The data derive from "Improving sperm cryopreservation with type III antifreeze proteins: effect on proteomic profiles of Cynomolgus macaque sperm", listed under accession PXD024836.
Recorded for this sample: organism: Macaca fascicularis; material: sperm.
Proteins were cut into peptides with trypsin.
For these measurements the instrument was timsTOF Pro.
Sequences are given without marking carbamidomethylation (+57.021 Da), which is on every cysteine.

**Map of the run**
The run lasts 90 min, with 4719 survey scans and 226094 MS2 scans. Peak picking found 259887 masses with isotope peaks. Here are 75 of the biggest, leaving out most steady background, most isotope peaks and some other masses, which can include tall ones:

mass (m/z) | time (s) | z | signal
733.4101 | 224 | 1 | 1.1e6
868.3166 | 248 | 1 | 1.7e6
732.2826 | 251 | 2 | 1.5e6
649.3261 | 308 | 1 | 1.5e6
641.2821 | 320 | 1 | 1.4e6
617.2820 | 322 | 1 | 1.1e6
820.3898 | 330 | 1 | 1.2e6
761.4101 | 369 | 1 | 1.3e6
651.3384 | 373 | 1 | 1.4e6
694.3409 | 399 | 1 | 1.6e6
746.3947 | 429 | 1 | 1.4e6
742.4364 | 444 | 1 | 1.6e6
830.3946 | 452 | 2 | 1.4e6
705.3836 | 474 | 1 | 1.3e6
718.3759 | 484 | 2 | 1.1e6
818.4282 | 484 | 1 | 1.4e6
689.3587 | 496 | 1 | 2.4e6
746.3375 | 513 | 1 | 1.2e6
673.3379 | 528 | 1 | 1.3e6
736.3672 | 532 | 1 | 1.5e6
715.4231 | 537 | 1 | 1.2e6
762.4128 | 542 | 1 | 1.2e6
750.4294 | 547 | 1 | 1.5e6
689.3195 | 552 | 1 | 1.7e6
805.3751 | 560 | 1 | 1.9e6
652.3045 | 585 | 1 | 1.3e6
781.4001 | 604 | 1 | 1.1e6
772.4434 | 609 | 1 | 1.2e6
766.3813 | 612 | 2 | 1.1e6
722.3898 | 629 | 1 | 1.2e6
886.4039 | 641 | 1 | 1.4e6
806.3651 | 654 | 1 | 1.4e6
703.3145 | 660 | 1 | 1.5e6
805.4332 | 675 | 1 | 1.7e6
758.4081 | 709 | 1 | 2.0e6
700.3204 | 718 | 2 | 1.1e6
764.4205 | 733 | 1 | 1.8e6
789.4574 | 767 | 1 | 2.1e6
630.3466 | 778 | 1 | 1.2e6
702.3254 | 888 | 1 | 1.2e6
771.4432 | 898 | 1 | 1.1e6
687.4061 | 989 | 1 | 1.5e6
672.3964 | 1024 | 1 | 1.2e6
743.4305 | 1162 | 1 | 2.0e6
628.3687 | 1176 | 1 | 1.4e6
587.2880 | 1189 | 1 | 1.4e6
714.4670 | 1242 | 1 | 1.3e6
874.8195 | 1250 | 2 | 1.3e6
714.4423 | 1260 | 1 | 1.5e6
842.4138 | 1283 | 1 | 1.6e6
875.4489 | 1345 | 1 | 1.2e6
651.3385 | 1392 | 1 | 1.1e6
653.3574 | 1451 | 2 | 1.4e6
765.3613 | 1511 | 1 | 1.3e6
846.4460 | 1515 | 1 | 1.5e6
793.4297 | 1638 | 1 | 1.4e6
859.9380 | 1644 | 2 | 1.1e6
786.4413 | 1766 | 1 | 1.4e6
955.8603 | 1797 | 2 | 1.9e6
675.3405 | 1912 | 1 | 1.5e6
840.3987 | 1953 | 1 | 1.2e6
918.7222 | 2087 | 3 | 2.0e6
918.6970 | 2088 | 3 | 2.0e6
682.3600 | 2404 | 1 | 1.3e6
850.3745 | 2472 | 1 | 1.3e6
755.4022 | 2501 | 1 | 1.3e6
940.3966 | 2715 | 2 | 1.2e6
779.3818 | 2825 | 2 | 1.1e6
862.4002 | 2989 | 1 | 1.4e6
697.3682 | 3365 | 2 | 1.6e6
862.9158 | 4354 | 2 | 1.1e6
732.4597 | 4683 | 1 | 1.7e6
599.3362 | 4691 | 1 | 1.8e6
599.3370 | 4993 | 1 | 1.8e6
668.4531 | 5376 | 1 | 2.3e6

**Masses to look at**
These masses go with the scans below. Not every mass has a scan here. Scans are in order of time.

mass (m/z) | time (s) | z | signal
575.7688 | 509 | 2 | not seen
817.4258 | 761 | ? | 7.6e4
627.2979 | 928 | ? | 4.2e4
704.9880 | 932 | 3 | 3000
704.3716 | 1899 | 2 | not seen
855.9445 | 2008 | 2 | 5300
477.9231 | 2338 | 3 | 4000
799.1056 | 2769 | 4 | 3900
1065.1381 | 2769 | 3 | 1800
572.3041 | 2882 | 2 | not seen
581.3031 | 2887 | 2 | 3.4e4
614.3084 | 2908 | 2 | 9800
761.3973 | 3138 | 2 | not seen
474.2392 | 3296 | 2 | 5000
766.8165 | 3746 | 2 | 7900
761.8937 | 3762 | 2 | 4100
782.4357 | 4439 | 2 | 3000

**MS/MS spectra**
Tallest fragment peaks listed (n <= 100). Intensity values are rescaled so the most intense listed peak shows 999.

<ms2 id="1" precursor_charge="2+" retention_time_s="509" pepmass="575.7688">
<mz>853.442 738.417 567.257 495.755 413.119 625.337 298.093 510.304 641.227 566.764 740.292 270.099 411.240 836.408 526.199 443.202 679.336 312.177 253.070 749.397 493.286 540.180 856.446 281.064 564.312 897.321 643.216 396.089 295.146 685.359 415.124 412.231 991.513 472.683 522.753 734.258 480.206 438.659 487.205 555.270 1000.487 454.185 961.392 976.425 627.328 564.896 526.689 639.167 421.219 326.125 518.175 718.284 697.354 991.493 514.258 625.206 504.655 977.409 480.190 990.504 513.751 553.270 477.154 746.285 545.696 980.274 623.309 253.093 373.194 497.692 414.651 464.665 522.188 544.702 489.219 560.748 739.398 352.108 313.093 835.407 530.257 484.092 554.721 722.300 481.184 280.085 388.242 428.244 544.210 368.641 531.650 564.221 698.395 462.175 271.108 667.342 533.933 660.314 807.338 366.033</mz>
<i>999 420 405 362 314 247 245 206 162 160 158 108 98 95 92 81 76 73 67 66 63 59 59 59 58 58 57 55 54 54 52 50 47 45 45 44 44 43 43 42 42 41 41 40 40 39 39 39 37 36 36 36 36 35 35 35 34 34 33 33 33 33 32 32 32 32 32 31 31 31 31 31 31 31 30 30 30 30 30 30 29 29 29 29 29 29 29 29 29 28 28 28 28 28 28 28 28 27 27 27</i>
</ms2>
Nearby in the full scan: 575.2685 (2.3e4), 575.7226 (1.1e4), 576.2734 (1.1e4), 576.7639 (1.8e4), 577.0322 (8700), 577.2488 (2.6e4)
Call: CHDLDVVHR (secure, 99%)
Marked peaks: 312.177 [y2+], 411.240 [y3+], 510.304 [y4+], 625.337 [y5+], 738.417 [y6+], 853.442 [y7+], 990.504 [y8+], 495.755 [y8++], 298.093 [b2+], 413.119 [b3+], 526.199 [b4+], 641.227 [b5+], 740.292 [b6+], 976.425 [b8+], 295.146 [y2-NH3+], 493.286 [y4-NH3+], 836.408 [y7-NH3+], 280.085 [b2-H2O+], 270.099 [a2+], 566.764 [precursor-H2O++], 567.257 [precursor-NH3++]

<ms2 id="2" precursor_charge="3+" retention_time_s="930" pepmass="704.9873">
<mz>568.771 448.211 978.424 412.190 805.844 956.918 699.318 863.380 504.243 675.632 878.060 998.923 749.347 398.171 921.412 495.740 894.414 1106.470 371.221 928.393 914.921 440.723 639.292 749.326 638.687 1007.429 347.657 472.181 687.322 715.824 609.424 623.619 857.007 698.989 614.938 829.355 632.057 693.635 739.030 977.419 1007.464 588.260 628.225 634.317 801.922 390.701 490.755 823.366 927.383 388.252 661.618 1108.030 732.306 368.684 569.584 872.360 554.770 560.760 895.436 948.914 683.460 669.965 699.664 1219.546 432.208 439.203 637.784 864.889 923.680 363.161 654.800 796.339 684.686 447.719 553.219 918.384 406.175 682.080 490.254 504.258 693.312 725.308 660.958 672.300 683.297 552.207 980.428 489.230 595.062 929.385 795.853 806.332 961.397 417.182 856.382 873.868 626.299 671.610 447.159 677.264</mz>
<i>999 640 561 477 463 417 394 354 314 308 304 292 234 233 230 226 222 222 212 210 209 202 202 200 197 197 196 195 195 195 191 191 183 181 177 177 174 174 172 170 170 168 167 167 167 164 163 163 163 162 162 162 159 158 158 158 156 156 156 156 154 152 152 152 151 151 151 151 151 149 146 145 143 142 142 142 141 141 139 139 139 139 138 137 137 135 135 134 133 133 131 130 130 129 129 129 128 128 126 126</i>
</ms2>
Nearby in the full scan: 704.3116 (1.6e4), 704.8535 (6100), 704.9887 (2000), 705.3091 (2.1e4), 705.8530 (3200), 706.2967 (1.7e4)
Call: VTANHYHALENGGDMDQLK (secure, 99%)
Marked peaks: 388.252 [y3+], 634.317 [y5+], 749.347 [y6+], 863.380 [y8+], 432.208 [y8++], 977.419 [y9+], 489.230 [y9++], 1106.470 [y10+], 1219.546 [y11+], 795.853 [y14++], 921.412 [y16++], 956.918 [y17++], 1007.464 [y18++], 823.366 [b7+], 412.190 [b7++], 894.414 [b8+], 447.719 [b8++], 504.258 [b9++], 568.771 [b10++], 805.844 [b15++], 927.383 [b17++], 371.221 [y3-NH3+], 732.306 [y6-NH3+], 998.923 [y18-NH3++], 439.203 [b8-NH3++], 495.740 [b9-NH3++], 918.384 [b17-H2O++], 698.989 [precursor-H2O+++], 699.318 [precursor-NH3+++]

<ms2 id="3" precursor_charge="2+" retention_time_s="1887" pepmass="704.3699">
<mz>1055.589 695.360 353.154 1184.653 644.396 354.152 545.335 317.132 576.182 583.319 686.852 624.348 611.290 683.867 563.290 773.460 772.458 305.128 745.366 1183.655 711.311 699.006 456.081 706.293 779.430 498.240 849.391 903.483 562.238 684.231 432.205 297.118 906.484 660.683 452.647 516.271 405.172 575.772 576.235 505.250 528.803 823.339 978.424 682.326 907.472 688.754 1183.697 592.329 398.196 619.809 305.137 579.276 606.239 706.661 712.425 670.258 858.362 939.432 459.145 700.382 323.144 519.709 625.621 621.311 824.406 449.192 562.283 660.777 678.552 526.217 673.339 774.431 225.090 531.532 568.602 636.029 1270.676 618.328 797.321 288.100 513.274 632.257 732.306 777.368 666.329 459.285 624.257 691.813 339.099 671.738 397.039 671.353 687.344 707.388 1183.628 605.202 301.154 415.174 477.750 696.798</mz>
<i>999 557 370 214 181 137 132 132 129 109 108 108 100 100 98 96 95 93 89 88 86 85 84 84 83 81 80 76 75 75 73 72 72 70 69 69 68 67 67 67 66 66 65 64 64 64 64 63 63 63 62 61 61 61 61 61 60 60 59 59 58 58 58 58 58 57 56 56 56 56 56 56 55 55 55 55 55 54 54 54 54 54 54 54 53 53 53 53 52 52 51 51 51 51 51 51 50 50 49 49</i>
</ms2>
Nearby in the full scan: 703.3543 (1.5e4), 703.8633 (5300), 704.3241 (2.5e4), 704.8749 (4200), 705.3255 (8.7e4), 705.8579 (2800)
Call: HSQPWQVLVASR (probable, 90%)
Marked peaks: 545.335 [y5+], 644.396 [y6+], 772.458 [y7+], 1055.589 [y9+], 1183.655 [y10+], 592.329 [y10++], 1270.676 [y11+], 353.154 [b3+], 432.205 [b7++], 583.319 [y10-H2O++], 695.360 [precursor-H2O++], 624.348 [int(PWQVL)]

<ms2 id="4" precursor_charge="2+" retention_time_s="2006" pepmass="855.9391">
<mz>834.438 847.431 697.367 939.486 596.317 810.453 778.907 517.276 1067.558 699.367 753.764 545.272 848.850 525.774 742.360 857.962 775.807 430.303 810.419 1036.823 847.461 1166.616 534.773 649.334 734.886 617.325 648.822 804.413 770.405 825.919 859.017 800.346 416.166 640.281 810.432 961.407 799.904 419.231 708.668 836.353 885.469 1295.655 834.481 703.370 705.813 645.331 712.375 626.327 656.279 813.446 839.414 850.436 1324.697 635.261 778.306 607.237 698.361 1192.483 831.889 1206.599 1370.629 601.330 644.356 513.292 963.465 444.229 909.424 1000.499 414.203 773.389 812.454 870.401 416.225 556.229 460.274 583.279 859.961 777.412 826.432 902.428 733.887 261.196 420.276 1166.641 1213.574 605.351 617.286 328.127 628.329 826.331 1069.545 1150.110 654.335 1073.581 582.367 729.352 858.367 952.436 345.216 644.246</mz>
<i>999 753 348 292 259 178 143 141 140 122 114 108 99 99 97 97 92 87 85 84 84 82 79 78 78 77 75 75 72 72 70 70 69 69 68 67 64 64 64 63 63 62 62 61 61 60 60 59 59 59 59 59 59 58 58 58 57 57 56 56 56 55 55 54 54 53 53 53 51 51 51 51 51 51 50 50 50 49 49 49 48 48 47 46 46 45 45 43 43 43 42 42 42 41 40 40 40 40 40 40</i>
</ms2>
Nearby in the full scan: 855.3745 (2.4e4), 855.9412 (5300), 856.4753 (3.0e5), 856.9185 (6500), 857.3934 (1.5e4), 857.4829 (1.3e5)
Call: LMK(carb)EVQEITHNVAR (favoured, 80%); (carb)-LMKEVQEITHNVAR (outside chance, 5%)
Marked peaks for the first candidate: 345.216 [y3+], 596.317 [y5+], 697.367 [y6+], 810.453 [y7+], 939.486 [y8+], 1067.558 [y9+], 1166.616 [y10+], 1295.655 [y11+], 733.887 [y12++], 416.225 [b3+], 545.272 [b4+], 644.356 [b5+], 525.774 [y9-NH3++], 626.327 [b5-H2O+], 517.276 [a4+], 847.431 [precursor-NH3++]

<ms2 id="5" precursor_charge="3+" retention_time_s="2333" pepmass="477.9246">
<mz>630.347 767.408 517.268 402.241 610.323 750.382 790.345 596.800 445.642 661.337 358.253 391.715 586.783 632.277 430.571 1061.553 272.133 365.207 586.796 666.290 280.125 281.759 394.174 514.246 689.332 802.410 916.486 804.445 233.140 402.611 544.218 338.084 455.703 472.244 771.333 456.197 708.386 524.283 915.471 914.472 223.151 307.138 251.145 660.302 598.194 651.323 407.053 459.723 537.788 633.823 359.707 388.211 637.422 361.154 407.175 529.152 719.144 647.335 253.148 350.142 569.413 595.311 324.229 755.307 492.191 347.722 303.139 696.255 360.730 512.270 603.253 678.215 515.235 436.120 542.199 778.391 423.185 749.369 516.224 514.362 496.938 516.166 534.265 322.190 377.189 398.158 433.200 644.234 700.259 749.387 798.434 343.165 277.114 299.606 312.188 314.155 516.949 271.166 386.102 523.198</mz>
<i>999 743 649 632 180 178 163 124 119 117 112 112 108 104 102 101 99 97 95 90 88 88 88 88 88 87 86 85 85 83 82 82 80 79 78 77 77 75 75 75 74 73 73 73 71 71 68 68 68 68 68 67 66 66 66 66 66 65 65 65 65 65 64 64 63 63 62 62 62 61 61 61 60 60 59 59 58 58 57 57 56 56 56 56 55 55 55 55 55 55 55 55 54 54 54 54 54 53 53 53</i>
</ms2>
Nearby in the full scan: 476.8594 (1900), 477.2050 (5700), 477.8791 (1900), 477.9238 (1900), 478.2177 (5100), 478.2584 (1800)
Call: IKEFFHIDIGGR (secure, 99%)
Marked peaks: 402.241 [y4+], 517.268 [y5+], 630.347 [y6+], 767.408 [y7+], 914.472 [y8+], 1061.553 [y9+], 802.410 [b6+], 272.133 [y3-NH3+], 749.387 [y7-H2O+], 750.382 [y7-NH3+], 586.796 [y10-H2O++], 651.323 [y11-NH3++], 647.335 [b5-H2O+], 472.244 [precursor-NH3+++], 915.471 [y8+ 13C]

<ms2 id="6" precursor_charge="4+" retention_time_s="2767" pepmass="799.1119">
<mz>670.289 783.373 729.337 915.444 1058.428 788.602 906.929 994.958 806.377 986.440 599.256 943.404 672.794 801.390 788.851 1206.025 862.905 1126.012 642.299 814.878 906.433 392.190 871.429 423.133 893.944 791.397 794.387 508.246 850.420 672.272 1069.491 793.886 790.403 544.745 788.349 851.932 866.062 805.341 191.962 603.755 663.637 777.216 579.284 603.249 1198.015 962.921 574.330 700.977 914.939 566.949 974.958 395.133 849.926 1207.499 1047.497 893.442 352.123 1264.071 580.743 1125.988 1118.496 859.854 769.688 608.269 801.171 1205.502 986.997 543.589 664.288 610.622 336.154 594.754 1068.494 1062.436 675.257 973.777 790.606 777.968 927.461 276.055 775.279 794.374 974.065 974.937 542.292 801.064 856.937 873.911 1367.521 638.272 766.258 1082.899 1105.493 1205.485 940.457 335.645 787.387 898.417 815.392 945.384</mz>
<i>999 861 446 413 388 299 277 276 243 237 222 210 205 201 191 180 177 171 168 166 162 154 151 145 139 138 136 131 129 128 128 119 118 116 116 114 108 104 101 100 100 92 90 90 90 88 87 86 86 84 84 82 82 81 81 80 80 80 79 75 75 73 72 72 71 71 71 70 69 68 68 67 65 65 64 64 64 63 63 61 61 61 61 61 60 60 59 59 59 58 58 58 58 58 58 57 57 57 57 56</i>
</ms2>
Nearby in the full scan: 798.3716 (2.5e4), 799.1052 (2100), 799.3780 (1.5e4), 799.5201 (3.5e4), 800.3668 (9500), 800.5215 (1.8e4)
Call: HLSTCALCDFCSLK(carb)LEQCHSEASLQR (probable, 90%)
Marked peaks: 574.330 [y5+], 790.403 [y7+], 927.461 [y8+], 608.269 [y10++], 672.794 [y11++], 729.337 [y12++], 814.878 [y13++], 543.589 [y13+++], 871.429 [y14++], 914.939 [y15++], 994.958 [y16++], 663.637 [y16+++], 1068.494 [y17++], 1126.012 [y18++], 1206.025 [y19++], 599.256 [b5+], 670.289 [b6+], 335.645 [b6++], 783.373 [b7+], 392.190 [b7++], 943.404 [b8+], 1058.428 [b9+], 1205.502 [b10+], 603.249 [b10++], 1069.491 [y9-H2O+], 664.288 [y11-NH3++], 806.377 [y13-NH3++], 862.905 [y14-NH3++], 906.433 [y15-NH3++], 986.440 [y16-NH3++], 859.854 [b14-H2O++], 642.299 [a6+], 395.133 [int(FCS)], 542.292 [int(K(carb)LEQ)], 603.755 [b10++ 13C], 906.929 [y15-NH3++ 13C]

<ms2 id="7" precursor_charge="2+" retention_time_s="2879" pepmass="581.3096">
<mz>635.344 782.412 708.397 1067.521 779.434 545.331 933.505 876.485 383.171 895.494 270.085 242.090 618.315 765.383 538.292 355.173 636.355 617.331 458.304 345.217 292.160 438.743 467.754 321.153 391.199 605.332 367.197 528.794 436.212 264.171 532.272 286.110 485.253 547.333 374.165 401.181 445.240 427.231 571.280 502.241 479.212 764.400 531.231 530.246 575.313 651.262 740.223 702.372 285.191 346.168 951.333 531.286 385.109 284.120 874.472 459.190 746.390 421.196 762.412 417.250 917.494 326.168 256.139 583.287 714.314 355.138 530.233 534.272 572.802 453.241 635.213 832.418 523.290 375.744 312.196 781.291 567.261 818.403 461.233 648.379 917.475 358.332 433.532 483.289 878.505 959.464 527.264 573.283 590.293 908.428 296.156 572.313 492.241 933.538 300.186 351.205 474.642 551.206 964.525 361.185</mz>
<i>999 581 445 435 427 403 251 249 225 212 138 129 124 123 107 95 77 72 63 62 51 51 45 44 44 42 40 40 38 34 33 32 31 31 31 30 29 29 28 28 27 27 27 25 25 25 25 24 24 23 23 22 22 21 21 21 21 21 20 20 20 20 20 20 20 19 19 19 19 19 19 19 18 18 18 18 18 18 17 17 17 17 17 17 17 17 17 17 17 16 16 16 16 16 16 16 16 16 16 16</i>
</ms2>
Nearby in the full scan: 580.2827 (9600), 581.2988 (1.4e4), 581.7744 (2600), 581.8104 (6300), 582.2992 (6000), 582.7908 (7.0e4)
Call: DLGPAYSILGR (secure, 99%)
Marked peaks: 458.304 [y4+], 545.331 [y5+], 708.397 [y6+], 779.434 [y7+], 876.485 [y8+], 438.743 [y8++], 933.505 [y9+], 762.412 [y7-NH3+], 436.212 [b5-H2O+], 572.802 [precursor-NH3++], 532.272 [int(PAYSI)]

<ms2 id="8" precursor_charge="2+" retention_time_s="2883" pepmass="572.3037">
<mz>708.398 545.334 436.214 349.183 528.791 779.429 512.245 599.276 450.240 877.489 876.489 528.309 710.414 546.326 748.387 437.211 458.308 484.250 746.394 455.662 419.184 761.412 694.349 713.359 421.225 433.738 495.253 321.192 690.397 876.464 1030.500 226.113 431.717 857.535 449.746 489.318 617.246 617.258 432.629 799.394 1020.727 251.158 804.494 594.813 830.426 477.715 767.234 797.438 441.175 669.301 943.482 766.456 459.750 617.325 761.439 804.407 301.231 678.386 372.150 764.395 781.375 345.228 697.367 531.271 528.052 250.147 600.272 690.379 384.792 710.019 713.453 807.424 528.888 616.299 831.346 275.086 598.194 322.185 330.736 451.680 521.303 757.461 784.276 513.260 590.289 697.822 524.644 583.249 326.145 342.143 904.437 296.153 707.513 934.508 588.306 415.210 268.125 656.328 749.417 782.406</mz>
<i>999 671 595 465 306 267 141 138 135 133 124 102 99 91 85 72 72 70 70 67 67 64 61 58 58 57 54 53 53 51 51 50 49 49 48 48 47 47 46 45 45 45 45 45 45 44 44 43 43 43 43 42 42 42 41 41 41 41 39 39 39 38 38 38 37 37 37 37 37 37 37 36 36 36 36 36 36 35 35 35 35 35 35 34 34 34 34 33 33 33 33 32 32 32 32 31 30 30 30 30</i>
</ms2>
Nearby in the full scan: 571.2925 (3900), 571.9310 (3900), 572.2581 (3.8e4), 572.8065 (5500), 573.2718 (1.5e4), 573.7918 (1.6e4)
Against scan 7, the neutral mass is about 18.01 Da lighter. Recurring here: scan 7's y4+, y5+, y6+, y7+ and y8+.
Call: D(-h2o)LGPAYSILGR (probable, 85%)
Marked peaks: 345.228 [y3+], 458.308 [y4+], 545.334 [y5+], 708.398 [y6+], 779.429 [y7+], 876.489 [y8+], 268.125 [b3+], 436.214 [b5+], 599.276 [b6+], 799.394 [b8+], 528.309 [y5-NH3+], 690.397 [y6-H2O+], 761.439 [y7-H2O+], 781.375 [b8-H2O+], 877.489 [y8+ 13C]

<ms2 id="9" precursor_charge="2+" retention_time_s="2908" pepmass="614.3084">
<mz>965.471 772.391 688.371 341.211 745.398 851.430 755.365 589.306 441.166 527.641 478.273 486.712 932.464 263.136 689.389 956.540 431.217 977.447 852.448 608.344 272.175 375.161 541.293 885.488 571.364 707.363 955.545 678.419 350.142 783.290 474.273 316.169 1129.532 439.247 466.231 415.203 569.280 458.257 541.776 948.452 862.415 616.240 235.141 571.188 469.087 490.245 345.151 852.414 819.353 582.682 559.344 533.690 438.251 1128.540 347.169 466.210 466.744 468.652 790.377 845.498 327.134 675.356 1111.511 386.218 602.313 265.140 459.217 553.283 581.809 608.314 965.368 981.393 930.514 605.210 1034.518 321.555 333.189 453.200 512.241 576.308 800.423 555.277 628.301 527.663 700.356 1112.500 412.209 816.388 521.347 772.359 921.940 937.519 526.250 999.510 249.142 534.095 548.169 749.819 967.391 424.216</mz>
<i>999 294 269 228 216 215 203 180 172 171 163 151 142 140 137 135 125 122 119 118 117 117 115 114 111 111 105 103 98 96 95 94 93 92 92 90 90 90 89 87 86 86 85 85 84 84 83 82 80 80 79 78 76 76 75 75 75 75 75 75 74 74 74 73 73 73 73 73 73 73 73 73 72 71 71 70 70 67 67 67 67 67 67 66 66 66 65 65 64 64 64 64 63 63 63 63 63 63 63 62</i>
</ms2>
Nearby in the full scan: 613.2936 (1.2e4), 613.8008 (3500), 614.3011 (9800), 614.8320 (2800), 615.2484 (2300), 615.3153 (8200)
Call: VYNYVDWIR (secure, 99%)
Marked peaks: 474.273 [y3+], 589.306 [y4+], 688.371 [y5+], 851.430 [y6+], 965.471 [y7+], 1128.540 [y8+], 263.136 [b2+], 948.452 [y7-NH3+], 1111.511 [y8-NH3+], 235.141 [a2+]

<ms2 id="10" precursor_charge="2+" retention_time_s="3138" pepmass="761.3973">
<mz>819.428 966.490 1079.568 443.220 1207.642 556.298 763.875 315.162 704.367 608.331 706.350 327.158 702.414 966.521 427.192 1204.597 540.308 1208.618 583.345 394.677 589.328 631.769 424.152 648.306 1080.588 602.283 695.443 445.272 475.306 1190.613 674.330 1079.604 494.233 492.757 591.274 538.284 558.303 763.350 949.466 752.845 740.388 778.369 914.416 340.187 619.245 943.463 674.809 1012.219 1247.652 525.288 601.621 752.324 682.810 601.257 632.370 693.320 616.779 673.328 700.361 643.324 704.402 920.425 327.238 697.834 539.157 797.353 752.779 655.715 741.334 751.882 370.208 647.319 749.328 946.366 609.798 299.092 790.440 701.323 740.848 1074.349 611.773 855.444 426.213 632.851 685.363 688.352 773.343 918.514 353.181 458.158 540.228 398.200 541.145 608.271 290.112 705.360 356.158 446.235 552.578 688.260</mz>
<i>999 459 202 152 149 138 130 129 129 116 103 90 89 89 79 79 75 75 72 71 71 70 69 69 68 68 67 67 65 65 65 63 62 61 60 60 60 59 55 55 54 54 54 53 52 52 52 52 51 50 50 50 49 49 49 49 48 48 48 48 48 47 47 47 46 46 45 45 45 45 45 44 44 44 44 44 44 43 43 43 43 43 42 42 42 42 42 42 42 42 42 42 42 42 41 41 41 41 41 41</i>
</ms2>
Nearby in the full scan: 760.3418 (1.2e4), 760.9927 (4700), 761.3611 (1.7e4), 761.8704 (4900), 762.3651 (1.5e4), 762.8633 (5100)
Call: NSLQLFPNYNLAK (secure, 99%)
Marked peaks: 445.272 [y4+], 608.331 [y5+], 819.428 [y7+], 966.490 [y8+], 1079.604 [y9+], 1207.642 [y10+], 704.367 [y12++], 315.162 [b3+], 443.220 [b4+], 556.298 [b5+], 705.360 [y6-NH3+], 353.181 [y6-NH3++], 949.466 [y8-NH3+], 1190.613 [y10-NH3+], 538.284 [b5-H2O+], 685.363 [b6-H2O+], 602.283 [int(PNYNL)]

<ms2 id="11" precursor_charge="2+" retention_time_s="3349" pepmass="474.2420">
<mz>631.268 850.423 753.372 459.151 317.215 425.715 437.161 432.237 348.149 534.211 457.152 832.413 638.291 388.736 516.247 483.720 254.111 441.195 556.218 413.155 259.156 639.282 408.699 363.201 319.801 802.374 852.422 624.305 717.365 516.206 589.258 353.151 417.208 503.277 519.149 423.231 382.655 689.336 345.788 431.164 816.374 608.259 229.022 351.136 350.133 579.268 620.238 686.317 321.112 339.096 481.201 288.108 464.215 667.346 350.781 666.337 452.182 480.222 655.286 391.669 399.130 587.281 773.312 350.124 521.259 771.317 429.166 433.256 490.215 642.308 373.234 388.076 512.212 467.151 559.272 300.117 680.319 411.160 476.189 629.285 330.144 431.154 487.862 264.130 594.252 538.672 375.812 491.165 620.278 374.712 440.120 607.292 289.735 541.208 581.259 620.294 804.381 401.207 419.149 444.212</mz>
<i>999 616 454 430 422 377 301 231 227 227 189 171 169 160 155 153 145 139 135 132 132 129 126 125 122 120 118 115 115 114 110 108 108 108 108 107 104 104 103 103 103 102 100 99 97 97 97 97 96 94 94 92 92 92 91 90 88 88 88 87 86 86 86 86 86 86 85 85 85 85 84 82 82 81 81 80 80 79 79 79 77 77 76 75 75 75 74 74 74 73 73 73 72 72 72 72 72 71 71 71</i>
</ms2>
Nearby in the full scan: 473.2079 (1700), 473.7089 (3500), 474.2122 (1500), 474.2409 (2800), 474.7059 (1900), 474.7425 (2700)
Call: PPSYADLGK (secure, 99%)
Marked peaks: 317.215 [y3+], 432.237 [y4+], 503.277 [y5+], 666.337 [y6+], 753.372 [y7+], 850.423 [y8+], 425.715 [y8++], 516.247 [b5+], 631.268 [b6+], 832.413 [y8-H2O+], 417.208 [y8-NH3++], 264.130 [b3-H2O+], 330.144 [int(PSY-H2O)], 348.149 [int(PSY)], 350.133 [int(YAD)], 437.161 [int(SYAD)], 534.211 [int(PSYAD)]

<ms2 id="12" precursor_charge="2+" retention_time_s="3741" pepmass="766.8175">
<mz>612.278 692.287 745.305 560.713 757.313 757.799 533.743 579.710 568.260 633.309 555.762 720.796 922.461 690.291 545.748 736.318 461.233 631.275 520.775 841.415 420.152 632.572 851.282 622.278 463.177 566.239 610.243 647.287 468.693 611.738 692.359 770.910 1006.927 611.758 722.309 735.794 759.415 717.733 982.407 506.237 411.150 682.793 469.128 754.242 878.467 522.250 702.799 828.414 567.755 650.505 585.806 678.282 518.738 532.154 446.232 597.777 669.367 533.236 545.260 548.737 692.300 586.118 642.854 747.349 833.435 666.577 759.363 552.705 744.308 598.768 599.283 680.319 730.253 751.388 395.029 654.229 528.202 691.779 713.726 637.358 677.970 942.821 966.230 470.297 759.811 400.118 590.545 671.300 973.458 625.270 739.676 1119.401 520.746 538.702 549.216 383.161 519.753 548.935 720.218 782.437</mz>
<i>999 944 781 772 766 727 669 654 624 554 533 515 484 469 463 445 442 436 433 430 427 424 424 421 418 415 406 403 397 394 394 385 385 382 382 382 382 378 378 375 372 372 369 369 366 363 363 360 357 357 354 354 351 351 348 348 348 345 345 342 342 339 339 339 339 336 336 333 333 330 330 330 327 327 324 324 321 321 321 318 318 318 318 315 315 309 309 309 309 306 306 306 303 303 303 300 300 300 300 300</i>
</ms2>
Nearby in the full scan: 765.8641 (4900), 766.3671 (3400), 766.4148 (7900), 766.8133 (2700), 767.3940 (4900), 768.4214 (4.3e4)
Call: unassigned

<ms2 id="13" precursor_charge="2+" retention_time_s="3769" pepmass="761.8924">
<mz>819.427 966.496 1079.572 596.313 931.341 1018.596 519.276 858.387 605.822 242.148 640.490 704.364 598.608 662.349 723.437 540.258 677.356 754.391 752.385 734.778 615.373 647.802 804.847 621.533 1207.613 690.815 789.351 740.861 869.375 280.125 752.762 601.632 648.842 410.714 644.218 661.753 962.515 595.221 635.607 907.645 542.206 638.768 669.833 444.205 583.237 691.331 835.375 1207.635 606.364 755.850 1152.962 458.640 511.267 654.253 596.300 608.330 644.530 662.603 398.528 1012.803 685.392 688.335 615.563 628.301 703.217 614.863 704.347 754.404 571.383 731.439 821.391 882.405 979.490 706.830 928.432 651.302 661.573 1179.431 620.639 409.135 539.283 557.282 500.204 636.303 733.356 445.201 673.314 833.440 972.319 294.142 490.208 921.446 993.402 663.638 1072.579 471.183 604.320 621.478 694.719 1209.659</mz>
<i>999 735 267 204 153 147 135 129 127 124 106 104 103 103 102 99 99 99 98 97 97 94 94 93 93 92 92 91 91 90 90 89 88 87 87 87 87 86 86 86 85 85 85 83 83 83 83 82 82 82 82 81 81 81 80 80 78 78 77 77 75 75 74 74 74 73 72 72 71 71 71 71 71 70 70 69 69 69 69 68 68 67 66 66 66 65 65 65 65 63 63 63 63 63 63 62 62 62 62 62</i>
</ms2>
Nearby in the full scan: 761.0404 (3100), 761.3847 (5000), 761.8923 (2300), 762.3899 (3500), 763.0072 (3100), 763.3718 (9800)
Against scan 10, the neutral mass is about 0.99 Da heavier. Shared peaks include that scan's y5+, y7+, y8+ and y10+. Shifted by that mass: that scan's b4+ to 444.205, b5+ to 557.282.
Call: N(deam)SLQLFPNYNLAK (favoured, 65%)
Marked peaks: 608.330 [y5+], 819.427 [y7+], 966.496 [y8+], 1079.572 [y9+], 1207.635 [y10+], 604.320 [y10++], 444.205 [b4+], 557.282 [b5+], 704.364 [b6+], 539.283 [b5-H2O+], 540.258 [b5-NH3+]

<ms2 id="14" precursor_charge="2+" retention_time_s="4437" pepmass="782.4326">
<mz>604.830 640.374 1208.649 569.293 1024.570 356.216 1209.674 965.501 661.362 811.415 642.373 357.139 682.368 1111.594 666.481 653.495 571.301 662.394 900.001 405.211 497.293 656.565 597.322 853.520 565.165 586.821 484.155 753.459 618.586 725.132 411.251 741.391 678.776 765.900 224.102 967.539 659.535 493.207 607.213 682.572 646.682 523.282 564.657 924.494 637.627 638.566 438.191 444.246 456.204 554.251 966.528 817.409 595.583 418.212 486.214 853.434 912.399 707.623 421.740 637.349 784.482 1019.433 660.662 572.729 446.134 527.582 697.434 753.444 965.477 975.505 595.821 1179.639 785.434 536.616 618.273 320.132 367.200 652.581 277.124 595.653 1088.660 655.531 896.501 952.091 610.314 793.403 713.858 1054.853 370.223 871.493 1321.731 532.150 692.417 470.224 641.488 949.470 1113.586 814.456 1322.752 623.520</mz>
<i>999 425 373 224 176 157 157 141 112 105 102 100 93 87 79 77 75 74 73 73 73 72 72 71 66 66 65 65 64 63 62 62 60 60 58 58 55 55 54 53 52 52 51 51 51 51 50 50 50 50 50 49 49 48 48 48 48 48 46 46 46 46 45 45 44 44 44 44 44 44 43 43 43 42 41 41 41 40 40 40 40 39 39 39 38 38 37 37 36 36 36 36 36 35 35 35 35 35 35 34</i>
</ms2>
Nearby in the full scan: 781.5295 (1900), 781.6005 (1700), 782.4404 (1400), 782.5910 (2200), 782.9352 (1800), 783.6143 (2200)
Call: ELLPSGDVIPWIPK (secure, 99%)
Marked peaks: 640.374 [y5+], 753.459 [y6+], 967.539 [y8+], 1024.570 [y9+], 1111.594 [y10+], 1208.649 [y11+], 604.830 [y11++], 1321.731 [y12+], 661.362 [y12++], 356.216 [b3+], 597.322 [b6+], 811.415 [b8+], 924.494 [b9+], 595.821 [y11-H2O++], 793.403 [b8-H2O+], 896.501 [a9+], 357.139 [int(PSGD)], 456.204 [int(PSGDV)]

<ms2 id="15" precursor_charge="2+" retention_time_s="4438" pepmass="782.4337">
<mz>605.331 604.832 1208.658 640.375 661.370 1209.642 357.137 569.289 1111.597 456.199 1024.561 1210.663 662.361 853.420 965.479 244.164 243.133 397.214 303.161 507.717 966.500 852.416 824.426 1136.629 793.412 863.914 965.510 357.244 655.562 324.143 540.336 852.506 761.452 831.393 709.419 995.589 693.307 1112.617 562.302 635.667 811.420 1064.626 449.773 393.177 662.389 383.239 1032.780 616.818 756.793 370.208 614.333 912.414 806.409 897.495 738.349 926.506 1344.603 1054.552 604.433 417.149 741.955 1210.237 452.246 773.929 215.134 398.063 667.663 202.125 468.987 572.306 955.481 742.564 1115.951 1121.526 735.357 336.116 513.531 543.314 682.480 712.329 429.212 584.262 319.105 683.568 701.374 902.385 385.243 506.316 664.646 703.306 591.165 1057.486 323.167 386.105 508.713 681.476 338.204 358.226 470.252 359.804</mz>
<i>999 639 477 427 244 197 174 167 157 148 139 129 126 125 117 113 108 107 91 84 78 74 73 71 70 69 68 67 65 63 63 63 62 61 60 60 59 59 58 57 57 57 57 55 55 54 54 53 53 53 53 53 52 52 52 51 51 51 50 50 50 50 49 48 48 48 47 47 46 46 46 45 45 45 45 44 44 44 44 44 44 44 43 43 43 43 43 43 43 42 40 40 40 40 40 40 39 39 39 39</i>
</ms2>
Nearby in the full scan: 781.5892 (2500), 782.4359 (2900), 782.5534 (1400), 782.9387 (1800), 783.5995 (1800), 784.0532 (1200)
Same precursor as scan 14 and at about the same time. The peaks in common include that scan's b8+, y5+, y9+, y10+, y11+, y11++ and y12++.
Call: ELLPSGDVIPWIPK (secure, 99%)
Marked peaks: 244.164 [y2+], 357.244 [y3+], 543.314 [y4+], 640.375 [y5+], 1024.561 [y9+], 1111.597 [y10+], 1208.658 [y11+], 604.832 [y11++], 661.370 [y12++], 243.133 [b2+], 811.420 [b8+], 709.419 [y13-NH3++], 338.204 [b3-H2O+], 793.412 [b8-H2O+], 215.134 [a2+], 773.929 [precursor-NH3++], 357.137 [int(PSGD)], 569.289 [int(PSGDVI)]

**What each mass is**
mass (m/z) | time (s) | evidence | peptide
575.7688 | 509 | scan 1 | CHDLDVVHR
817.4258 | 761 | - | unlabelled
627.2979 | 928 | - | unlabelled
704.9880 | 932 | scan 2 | VTANHYHALENGGDMDQLK
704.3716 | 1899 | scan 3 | HSQPWQVLVASR
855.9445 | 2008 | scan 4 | LMK(carb)EVQEITHNVAR (site uncertain)
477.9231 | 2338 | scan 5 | IKEFFHIDIGGR
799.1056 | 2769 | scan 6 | HLSTCALCDFCSLK(carb)LEQCHSEASLQR
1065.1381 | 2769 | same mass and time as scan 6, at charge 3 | HLSTCALCDFCSLK(carb)LEQCHSEASLQR
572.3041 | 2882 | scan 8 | D(-h2o)LGPAYSILGR
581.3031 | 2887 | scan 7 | DLGPAYSILGR
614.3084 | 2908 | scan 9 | VYNYVDWIR
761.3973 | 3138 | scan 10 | NSLQLFPNYNLAK
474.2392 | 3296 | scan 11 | PPSYADLGK
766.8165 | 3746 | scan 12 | unlabelled
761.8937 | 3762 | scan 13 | N(deam)SLQLFPNYNLAK (uncertain)
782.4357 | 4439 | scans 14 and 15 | ELLPSGDVIPWIPK